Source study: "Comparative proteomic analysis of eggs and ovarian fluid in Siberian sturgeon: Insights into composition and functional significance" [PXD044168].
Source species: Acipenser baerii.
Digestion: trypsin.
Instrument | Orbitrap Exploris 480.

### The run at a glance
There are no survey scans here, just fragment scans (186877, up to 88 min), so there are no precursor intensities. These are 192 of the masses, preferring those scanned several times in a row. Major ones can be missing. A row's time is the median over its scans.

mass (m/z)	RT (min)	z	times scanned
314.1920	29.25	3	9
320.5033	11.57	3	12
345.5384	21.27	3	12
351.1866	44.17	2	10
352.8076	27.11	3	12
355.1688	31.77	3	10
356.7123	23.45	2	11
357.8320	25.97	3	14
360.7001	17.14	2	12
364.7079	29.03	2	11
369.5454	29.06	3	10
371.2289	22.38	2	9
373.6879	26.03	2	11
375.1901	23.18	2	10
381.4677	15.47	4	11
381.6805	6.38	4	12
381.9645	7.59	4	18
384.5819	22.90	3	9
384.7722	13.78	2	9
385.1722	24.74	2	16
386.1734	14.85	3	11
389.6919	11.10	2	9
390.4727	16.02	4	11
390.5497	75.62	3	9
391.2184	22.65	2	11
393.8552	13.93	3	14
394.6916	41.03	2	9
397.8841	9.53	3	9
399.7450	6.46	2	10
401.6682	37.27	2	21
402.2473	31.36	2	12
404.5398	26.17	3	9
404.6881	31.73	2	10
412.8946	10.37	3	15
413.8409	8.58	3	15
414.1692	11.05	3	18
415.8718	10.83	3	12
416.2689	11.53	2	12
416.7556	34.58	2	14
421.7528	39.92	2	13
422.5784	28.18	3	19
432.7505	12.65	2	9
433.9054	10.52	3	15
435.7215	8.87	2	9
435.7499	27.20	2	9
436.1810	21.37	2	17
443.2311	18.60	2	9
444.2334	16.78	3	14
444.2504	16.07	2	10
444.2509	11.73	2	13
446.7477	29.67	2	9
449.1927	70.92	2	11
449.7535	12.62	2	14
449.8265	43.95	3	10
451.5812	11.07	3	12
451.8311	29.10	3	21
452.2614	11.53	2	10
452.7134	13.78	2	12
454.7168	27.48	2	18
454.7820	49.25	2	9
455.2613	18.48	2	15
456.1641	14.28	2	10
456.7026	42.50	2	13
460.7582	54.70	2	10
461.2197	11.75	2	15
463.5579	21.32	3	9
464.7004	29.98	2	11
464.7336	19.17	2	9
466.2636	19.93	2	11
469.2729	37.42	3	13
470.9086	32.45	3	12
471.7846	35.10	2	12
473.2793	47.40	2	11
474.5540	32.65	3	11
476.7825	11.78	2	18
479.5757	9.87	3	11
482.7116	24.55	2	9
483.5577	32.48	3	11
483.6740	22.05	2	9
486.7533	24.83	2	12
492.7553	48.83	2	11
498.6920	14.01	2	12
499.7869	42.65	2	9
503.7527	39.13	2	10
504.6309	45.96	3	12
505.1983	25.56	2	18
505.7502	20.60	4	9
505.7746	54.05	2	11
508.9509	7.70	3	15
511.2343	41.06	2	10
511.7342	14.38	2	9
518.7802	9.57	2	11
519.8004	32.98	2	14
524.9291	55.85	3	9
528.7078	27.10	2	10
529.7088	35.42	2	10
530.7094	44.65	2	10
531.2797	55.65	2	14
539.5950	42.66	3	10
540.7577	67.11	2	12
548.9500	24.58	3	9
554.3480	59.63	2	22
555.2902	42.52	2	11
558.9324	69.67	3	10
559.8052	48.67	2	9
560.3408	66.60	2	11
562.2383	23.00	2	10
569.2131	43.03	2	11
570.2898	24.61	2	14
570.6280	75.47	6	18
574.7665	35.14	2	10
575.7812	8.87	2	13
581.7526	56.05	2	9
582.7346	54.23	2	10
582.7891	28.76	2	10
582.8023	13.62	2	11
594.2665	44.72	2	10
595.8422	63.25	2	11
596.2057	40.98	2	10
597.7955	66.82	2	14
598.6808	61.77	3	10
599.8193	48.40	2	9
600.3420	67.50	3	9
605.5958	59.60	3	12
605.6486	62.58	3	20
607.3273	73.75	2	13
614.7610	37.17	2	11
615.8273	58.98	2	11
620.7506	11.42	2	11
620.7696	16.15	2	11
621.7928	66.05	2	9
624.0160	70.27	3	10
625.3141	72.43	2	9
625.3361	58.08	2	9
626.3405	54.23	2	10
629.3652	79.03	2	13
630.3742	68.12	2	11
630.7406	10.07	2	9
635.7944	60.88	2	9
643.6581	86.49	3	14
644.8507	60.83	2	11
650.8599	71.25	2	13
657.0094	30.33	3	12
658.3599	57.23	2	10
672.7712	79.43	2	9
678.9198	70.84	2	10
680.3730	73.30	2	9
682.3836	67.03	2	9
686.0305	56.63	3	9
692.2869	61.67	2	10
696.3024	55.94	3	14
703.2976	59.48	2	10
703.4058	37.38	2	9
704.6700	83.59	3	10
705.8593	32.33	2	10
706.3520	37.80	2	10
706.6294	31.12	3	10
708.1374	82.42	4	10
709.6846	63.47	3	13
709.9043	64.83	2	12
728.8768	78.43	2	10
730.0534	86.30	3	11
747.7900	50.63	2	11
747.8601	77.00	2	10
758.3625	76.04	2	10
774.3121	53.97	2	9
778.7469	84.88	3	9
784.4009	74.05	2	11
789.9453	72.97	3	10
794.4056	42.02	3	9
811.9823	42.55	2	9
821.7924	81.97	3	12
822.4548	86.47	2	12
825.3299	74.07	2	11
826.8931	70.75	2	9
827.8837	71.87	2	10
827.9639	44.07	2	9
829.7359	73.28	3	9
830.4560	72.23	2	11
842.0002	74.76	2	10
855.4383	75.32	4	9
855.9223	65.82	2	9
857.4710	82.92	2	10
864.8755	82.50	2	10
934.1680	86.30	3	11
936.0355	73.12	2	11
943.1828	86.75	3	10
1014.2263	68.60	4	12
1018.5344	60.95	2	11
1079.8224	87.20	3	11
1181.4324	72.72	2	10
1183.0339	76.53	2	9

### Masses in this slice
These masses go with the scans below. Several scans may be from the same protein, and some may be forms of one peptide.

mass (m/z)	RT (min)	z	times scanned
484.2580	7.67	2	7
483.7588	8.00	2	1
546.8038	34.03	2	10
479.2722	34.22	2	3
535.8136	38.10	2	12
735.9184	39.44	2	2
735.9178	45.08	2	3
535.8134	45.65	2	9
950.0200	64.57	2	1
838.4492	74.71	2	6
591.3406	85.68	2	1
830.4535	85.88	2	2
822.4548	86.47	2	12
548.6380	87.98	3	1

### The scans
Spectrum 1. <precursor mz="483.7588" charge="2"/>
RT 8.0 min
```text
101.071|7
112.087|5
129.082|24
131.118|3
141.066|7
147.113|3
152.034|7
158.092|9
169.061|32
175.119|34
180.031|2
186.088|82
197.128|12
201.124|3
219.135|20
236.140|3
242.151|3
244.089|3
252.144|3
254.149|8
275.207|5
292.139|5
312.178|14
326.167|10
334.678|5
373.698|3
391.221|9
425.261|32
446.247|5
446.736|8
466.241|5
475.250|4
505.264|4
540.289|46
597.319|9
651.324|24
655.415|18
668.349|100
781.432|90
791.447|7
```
Peak annotations: 101.07 (Imm-Q), 112.09 (Imm-R-NH3), 158.09 (a2), 169.06 (b2-NH3), 175.12 (y1), 186.09 (b2), 242.15 (QI internal), 312.18 (y2), 326.17 (y5-NH3^2), 334.68 (y5^2), 391.22 (y6^2), 425.26 (y3), 446.25 (y7-H2O^2), 446.74 (y7-NH3^2), 475.25 (precursor-NH3^2), 540.29 (y4), 651.32 (y5-NH3), 668.35 (y5), 781.43 (y6)
Peptide: GQIQDLHR
ID confidence: 98%
Lower-ranked matches: none found

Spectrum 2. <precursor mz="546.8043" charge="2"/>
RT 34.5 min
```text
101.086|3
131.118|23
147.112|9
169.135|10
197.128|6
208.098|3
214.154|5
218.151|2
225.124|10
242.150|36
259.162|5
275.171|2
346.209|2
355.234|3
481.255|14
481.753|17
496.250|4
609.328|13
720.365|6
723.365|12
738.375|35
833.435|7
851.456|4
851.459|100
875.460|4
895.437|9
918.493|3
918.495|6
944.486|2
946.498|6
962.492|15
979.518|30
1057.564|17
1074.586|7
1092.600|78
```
Peak annotations: nothing assigned
Peptide: unassigned

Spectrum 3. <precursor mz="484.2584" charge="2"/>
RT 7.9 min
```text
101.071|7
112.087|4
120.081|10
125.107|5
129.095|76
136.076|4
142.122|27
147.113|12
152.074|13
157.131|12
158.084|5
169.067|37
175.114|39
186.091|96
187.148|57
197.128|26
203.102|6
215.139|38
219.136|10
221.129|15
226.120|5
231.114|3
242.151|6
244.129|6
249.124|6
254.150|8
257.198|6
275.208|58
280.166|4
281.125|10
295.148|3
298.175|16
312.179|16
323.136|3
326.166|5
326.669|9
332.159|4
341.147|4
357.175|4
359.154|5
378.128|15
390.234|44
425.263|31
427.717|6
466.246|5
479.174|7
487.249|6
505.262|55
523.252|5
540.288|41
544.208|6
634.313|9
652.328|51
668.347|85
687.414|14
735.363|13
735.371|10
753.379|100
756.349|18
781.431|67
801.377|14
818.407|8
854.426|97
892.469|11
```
Peak annotations: 101.07 (Imm-Q), 112.09 (Imm-R-NH3), 295.15 (y2-NH3), 312.18 (y2), 326.17 (y5-NH3^2), 326.67 (y5-NH3^2 M+1), 357.18 (IQD internal), 425.26 (y3), 540.29 (y4), 668.35 (y5), 781.43 (y6), 892.47 (y7-NH3)
Peptide: GQIQDLHR at M+1
ID confidence: 99%
Lower-ranked matches: none found

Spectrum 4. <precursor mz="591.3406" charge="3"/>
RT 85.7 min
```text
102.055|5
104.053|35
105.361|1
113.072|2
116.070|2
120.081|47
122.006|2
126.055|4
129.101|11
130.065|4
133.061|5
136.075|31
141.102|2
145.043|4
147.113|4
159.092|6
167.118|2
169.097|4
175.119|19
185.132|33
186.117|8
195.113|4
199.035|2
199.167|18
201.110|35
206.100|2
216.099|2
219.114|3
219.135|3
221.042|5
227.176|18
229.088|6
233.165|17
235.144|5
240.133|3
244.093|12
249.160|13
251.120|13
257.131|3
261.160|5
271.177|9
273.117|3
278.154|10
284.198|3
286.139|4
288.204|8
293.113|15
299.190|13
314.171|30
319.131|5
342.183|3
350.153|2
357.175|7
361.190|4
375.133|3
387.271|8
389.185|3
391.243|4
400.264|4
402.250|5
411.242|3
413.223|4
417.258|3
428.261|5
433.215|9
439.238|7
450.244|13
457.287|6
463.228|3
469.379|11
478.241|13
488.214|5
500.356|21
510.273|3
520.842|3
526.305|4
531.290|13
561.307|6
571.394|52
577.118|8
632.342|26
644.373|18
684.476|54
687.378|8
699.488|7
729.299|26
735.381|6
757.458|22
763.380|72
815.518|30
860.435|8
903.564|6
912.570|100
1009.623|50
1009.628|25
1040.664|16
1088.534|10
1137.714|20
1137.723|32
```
Peak annotations: 104.05 (Imm-M), 120.08 (Imm-F), 167.12 (PP-CO internal), 175.12 (y1), 195.11 (PP internal), 233.17 (FL-CO internal), 244.09 (GDA internal), 261.16 (FL internal), 271.18 (y2-NH3), 284.20 (ALV internal), 286.14 (LGD internal), 288.20 (y2), 342.18 (PML internal), 357.18 (LGDA internal), 375.13 (GDAM internal), 387.27 (y3), 413.22 (PMLA internal), 439.24 (PPML internal), 500.36 (y4), 510.27 (PPMLA internal), 526.31 (PMLAL internal), 561.31 (b5), 571.39 (y5), 632.34 (b6), 684.48 (y6), 735.38 (a7), 763.38 (b7), 815.52 (y7), 860.44 (b8), 912.57 (y8), 1009.62 (y9), 1088.53 (b10)
Peptide: KFLGDAMPPMLALVLR
ID confidence: 90%
Lower-ranked matches: none found

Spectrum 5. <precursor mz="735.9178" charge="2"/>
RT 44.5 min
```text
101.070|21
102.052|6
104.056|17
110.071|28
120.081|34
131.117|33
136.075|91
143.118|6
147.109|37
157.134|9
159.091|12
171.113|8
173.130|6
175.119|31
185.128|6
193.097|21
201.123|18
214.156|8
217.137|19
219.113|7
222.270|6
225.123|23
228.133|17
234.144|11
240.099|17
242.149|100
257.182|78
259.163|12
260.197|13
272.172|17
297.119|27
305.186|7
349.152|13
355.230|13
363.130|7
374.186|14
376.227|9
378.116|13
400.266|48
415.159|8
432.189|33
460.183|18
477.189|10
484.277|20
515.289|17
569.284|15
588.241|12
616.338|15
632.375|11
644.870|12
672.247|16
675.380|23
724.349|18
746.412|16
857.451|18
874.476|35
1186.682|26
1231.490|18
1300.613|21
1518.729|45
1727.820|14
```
Peak annotations: 101.07 (Imm-Q), 214.16 (a2), 225.12 (b2-NH3), 234.14 (y2), 242.15 (b2), 305.19 (y3), 355.23 (b3), 376.23 (y4), 484.28 (b4), 675.38 (y7), 746.41 (y8), 857.45 (y9-NH3), 874.48 (y9)
Peptide: LQIEIQAGAK[Carbamyl]AASK
ID confidence: 90%
Lower-ranked matches: none found

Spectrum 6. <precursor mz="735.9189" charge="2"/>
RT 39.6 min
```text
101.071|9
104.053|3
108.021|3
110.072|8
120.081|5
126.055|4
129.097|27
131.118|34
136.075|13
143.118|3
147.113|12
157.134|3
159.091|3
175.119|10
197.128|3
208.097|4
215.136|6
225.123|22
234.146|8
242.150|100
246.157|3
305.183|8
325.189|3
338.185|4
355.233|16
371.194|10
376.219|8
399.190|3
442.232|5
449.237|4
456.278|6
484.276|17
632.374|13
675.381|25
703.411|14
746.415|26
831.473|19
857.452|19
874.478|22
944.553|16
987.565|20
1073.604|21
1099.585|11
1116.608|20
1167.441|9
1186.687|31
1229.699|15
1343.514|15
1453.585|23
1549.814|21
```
The same precursor as scan 5, but 5 min earlier. Shared peaks include that scan's b3, b4, y2, y3, y4, y7, y8 and y9.
Peak annotations: 101.07 (Imm-Q), 147.11 (y1), 225.12 (b2-NH3), 234.15 (y2), 242.15 (b2), 305.18 (y3), 355.23 (b3), 371.19 (QIE internal), 376.22 (y4), 442.23 (EIQA internal), 484.28 (b4), 675.38 (y7), 746.42 (y8), 857.45 (y9-NH3), 874.48 (y9), 987.57 (y10), 1099.59 (y11-NH3), 1116.61 (y11), 1229.70 (y12)
Peptide: LQIEIQAGAK[Carbamyl]AASK
ID confidence: 85%
Lower-ranked matches: none found

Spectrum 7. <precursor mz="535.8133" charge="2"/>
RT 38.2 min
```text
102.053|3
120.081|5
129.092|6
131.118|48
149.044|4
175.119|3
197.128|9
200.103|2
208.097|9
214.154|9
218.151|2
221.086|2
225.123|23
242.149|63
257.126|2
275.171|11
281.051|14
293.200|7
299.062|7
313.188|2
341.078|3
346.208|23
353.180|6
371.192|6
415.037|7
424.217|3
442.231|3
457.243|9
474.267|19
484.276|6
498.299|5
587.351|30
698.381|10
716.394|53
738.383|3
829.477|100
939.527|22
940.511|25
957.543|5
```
Against scan 5, this peptide measures about 400.21 Da lighter. The peaks in common include that scan's b2 and b4. Shifted by that mass: scan 5's y7 to 275.17 (y3 here), y8 to 346.21 (y4 here), y9 to 474.27 (y5 here).
Peak annotations: 200.10 (QA internal), 214.15 (a2), 218.15 (y2), 225.12 (b2-NH3), 242.15 (b2), 257.13 (QAG internal), 275.17 (y3), 313.19 (IQA internal), 346.21 (y4), 353.18 (QIE-H2O internal), 371.19 (QIE internal), 442.23 (EIQA internal), 457.24 (y5-NH3), 474.27 (y5), 484.28 (b4), 587.35 (y6), 698.38 (y7-H2O), 716.39 (y7), 829.48 (y8), 939.53 (y9-H2O), 940.51 (y9-NH3), 957.54 (y9)
Peptide: LQIEIQAGAK
ID confidence: 99%
Lower-ranked matches: none found

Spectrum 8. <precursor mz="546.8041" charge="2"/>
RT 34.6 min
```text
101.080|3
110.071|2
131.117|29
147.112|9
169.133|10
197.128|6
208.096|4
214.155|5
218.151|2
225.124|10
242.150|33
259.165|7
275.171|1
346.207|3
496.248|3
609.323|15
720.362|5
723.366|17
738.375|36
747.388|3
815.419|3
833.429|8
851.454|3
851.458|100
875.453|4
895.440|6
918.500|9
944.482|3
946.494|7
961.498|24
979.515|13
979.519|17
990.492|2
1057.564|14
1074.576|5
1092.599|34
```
Peak annotations: nothing assigned
Peptide: unidentified

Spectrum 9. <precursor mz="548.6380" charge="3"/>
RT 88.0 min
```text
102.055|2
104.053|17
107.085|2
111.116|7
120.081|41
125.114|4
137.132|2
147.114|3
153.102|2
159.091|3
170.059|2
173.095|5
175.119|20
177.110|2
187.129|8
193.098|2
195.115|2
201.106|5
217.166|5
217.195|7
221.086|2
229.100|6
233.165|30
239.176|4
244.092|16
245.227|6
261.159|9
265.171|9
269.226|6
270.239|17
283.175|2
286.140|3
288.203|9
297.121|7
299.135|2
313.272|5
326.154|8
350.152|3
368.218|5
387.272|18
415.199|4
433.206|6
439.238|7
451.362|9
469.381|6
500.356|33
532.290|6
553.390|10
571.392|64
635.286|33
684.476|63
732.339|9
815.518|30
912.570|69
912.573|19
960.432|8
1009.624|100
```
Relative to scan 4, this peptide measures about 128.11 Da lighter. Shared peaks include that scan's y2, y3, y4, y5, y6, y7, y8 and y9. Shifted by that mass: scan 4's b5 to 433.21 (b4 here), b7 to 635.29 (b6 here), b8 to 732.34 (b7 here), b10 to 960.43 (b9 here).
Peak annotations: 104.05 (Imm-M), 120.08 (Imm-F), 175.12 (y1), 195.12 (PP internal), 201.11 (MP-CO internal), 229.10 (MP internal), 233.17 (a2), 244.09 (GDA internal), 261.16 (b2), 286.14 (LGD internal), 288.20 (y2), 326.15 (MPP internal), 387.27 (y3), 415.20 (b4-H2O), 433.21 (b4), 439.24 (PPML internal), 500.36 (y4), 571.39 (y5), 635.29 (b6), 684.48 (y6), 732.34 (b7), 815.52 (y7), 912.57 (y8), 960.43 (b9), 1009.62 (y9)
Peptide: FLGDAMPPMLALVLR
ID confidence: 99%
Lower-ranked matches: none found

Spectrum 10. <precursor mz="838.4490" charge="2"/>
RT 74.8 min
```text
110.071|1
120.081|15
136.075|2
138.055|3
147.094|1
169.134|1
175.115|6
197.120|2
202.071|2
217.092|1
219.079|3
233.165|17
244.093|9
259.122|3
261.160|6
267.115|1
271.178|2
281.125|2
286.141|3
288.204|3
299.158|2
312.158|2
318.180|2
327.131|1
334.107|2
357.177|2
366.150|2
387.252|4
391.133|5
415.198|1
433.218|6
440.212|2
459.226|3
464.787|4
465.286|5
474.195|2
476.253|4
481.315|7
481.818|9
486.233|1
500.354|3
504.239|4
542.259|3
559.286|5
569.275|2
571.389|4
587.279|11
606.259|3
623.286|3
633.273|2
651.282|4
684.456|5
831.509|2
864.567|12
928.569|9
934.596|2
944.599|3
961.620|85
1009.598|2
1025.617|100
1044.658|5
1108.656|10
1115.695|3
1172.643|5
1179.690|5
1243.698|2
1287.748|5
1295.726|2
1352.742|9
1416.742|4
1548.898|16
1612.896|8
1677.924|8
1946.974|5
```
Against scan 9, this peptide measures about 31.99 Da heavier. Recurring here: scan 9's b2, y2, y4 and y5.
Peak annotations: 120.08 (Imm-F), 233.17 (a2), 244.09 (GDA internal), 261.16 (b2), 271.18 (y2-NH3), 286.14 (LGD internal), 288.20 (y2), 318.18 (b3), 334.11 (DAM[Oxidation] internal), 357.18 (LGDA internal), 415.20 (b4-H2O), 464.79 (y8^2), 476.25 (a5), 486.23 (b5-H2O), 500.35 (y4), 504.24 (b5), 571.39 (y5), 587.28 (b6-CH4SO), 623.29 (a6), 633.27 (b6-H2O), 651.28 (b6), 831.51 (y7), 864.57 (y8-CH4SO), 928.57 (y8), 961.62 (y9-CH4SO), 1025.62 (y9), 1108.66 (y10-CH4SO), 1172.64 (y10), 1179.69 (y11-CH4SO), 1243.70 (y11)
Peptide: FLGDAM[Oxidation]PPM[Oxidation]LALVLR
ID confidence: 99%
Lower-ranked matches: none found

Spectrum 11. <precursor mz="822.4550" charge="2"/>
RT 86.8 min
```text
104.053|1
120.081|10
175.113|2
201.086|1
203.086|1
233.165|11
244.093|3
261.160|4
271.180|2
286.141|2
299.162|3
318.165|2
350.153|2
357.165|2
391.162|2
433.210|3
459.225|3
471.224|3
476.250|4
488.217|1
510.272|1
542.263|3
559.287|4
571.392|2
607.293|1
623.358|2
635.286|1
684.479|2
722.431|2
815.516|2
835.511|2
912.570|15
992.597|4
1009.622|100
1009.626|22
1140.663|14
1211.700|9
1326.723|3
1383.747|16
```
The same neutral mass as scan 9, at another charge. Shared peaks include that scan's b2, b4, b6, y5, y6, y7, y8 and y9.
Peak annotations: 104.05 (Imm-M), 120.08 (Imm-F), 203.09 (AM internal), 233.17 (a2), 244.09 (GDA internal), 261.16 (b2), 286.14 (LGD internal), 433.21 (b4), 510.27 (PPMLA internal), 571.39 (y5), 607.29 (a6), 623.36 (PPMLAL internal), 635.29 (b6), 684.48 (y6), 815.52 (y7), 912.57 (y8), 992.60 (y9-NH3), 1009.62 (y9), 1140.66 (y10), 1211.70 (y11), 1326.72 (y12), 1383.75 (y13)
Peptide: FLGDAMPPMLALVLR
ID confidence: 99%
Lower-ranked matches: none found

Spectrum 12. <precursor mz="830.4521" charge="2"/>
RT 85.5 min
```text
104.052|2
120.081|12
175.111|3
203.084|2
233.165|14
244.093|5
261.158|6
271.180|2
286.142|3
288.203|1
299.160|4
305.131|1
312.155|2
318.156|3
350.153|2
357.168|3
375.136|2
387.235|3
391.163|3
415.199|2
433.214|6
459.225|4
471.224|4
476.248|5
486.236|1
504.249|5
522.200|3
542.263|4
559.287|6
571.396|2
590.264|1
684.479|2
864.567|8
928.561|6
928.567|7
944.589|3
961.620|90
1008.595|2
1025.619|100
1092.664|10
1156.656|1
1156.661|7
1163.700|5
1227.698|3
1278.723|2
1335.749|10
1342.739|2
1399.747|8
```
Compared with scan 10, this peptide measures about 15.99 Da lighter. Shared peaks include that scan's b2, b5, y2, y5, y8 and y9. Shifted by that mass: scan 10's y10 to 1156.66, y11 to 1227.70.
Peak annotations: 104.05 (Imm-M), 120.08 (Imm-F), 203.08 (AM internal), 233.17 (a2), 244.09 (GDA internal), 261.16 (b2), 271.18 (y2-NH3), 286.14 (LGD internal), 288.20 (y2), 375.14 (GDAM internal), 415.20 (b4-H2O), 433.21 (b4), 476.25 (a5), 486.24 (b5-H2O), 504.25 (b5), 571.40 (y5), 684.48 (y6), 864.57 (y8-CH4SO), 928.57 (y8), 961.62 (y9-CH4SO), 1008.60 (y9-NH3), 1025.62 (y9), 1092.66 (y10-CH4SO), 1156.66 (y10), 1163.70 (y11-CH4SO), 1227.70 (y11), 1278.72 (y12-CH4SO), 1335.75 (y13-CH4SO), 1342.74 (y12), 1399.75 (y13)
Peptide: FLGDAMPPM[Oxidation]LALVLR
ID confidence: 98%
Lower-ranked matches: none found

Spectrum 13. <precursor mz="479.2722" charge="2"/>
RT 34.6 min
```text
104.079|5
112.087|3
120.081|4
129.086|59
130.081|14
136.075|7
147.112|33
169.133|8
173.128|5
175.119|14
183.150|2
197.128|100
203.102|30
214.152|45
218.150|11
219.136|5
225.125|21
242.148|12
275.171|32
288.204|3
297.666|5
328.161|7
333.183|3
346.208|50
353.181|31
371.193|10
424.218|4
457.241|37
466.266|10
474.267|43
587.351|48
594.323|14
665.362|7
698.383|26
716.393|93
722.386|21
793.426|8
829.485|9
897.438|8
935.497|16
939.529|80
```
Against scan 7, this peptide measures about 113.08 Da lighter. The peaks in common include scan 7's y2, y3, y4, y5, y6, y7 and y8. Moved by the same mass: scan 7's b4 to 371.19 (b3 here).
Peak annotations: 147.11 (y1), 214.15 (a2), 218.15 (y2), 225.13 (b2-NH3), 242.15 (b2), 275.17 (y3), 328.16 (QAGA internal), 346.21 (y4), 353.18 (b3-H2O), 371.19 (b3), 457.24 (y5-NH3), 466.27 (b4-H2O), 474.27 (y5), 587.35 (y6), 594.32 (b5-H2O), 665.36 (b6-H2O), 698.38 (y7-H2O), 716.39 (y7), 722.39 (b7-H2O), 793.43 (b8-H2O), 829.49 (y8)
Peptide: QIEIQAGAK
ID confidence: 99%
Lower-ranked matches: none found

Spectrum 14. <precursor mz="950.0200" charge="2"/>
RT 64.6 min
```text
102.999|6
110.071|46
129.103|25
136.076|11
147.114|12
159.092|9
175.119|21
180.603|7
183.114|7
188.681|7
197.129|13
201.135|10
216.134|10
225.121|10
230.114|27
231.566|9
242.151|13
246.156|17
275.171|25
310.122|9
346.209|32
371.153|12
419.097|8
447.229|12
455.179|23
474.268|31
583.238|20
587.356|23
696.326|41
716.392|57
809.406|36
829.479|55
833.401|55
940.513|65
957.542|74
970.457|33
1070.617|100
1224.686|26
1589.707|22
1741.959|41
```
Relative to scan 7, the neutral mass is about 828.41 Da heavier. The peaks in common include that scan's y3, y4, y5, y6, y7, y8 and y9.
Peak annotations: 129.10 (y1-H2O), 147.11 (y1), 225.12 (b2-H2O), 242.15 (LQ internal), 275.17 (y3), 346.21 (y4), 474.27 (y5), 587.36 (y6), 716.39 (y7), 829.48 (y8), 940.51 (y9-NH3), 957.54 (y9), 1070.62 (y10)
Peptide: IEESLEKLQIEIQAGAK
ID confidence: 99%
Lower-ranked matches: none found

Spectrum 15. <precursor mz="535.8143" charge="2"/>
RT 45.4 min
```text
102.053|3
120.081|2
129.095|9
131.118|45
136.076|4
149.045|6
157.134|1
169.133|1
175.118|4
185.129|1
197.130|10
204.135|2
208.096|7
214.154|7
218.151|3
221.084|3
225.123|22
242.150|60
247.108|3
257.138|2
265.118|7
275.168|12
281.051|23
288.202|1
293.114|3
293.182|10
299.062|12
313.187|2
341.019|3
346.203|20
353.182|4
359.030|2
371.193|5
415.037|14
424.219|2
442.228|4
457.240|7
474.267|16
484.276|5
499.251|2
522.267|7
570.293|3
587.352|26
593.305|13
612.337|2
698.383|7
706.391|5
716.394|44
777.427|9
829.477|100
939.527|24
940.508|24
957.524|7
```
The same precursor as scan 7, but 7 min later. Shared peaks include that scan's b4, y2, y3, y4, y5, y6, y7 and y8.
Peak annotations: 214.15 (a2), 218.15 (y2), 225.12 (b2-NH3), 242.15 (b2), 275.17 (y3), 313.19 (IQA internal), 346.20 (y4), 353.18 (QIE-H2O internal), 371.19 (QIE internal), 442.23 (EIQA internal), 457.24 (y5-NH3), 474.27 (y5), 484.28 (b4), 587.35 (y6), 698.38 (y7-H2O), 716.39 (y7), 829.48 (y8), 939.53 (y9-H2O), 940.51 (y9-NH3)
Peptide: LQIEIQAGAK
ID confidence: 99%
Lower-ranked matches: none found

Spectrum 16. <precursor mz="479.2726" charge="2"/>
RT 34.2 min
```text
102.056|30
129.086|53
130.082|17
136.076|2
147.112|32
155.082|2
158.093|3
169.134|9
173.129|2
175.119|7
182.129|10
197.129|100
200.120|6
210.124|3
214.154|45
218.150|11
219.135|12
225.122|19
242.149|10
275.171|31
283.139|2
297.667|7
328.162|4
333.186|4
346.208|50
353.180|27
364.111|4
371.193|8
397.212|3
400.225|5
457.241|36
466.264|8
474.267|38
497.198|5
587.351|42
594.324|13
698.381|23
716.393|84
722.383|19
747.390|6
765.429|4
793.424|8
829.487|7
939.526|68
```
The same precursor as scan 13 and at about the same time. Recurring here: that scan's b3, y1, y2, y3, y4, y5, y6 and y7.
Peak annotations: 102.06 (Imm-E), 147.11 (y1), 214.15 (a2), 218.15 (y2), 225.12 (b2-NH3), 242.15 (b2), 275.17 (y3), 328.16 (QAGA internal), 346.21 (y4), 353.18 (b3-H2O), 371.19 (b3), 457.24 (y5-NH3), 466.26 (b4-H2O), 474.27 (y5), 587.35 (y6), 594.32 (b5-H2O), 698.38 (y7-H2O), 716.39 (y7), 722.38 (b7-H2O), 793.42 (b8-H2O)
Peptide: QIEIQAGAK
ID confidence: 99%
Lower-ranked matches: none found

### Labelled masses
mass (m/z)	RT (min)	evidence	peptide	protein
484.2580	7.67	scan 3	GQIQDLHR at M+1	Vitellogenin-like (A0AAD8G1Q3)
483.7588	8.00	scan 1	GQIQDLHR	Vitellogenin-like (A0AAD8G1Q3)
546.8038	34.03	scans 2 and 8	unknown	-
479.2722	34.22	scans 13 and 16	QIEIQAGAK	Vitellogenin-like (A0AAD8G1Q3)
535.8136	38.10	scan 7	LQIEIQAGAK	Vitellogenin-like (A0AAD8G1Q3)
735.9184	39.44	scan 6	LQIEIQAGAK[Carbamyl]AASK	Vitellogenin-like (A0AAD8G1Q3)
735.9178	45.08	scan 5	LQIEIQAGAK[Carbamyl]AASK	Vitellogenin-like (A0AAD8G1Q3)
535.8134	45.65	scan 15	LQIEIQAGAK	Vitellogenin-like (A0AAD8G1Q3)
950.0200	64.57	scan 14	IEESLEKLQIEIQAGAK	Vitellogenin-like (A0AAD8G1Q3)
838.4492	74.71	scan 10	FLGDAM[Oxidation]PPM[Oxidation]LALVLR	Vitellogenin-like (A0AAD8G1Q3)
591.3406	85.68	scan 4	KFLGDAMPPMLALVLR	Vitellogenin-like (A0AAD8G1Q3)
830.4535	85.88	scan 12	FLGDAMPPM[Oxidation]LALVLR	Vitellogenin-like (A0AAD8G1Q3)
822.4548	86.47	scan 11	FLGDAMPPMLALVLR	Vitellogenin-like (A0AAD8G1Q3)
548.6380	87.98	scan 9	FLGDAMPPMLALVLR	Vitellogenin-like (A0AAD8G1Q3)

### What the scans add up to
- Scans 1, 3, 4, 5, 6, 7, 9, 10, 11, 12, 13, 14, 15 and 16: 7 peptides of Vitellogenin-like (AOXY_G13922, A0AAD8G1Q3, Acipenser oxyrinchus). These scans cover residues 1033-1053, 1174-1181 and 1280-1295 of its 1749 residues.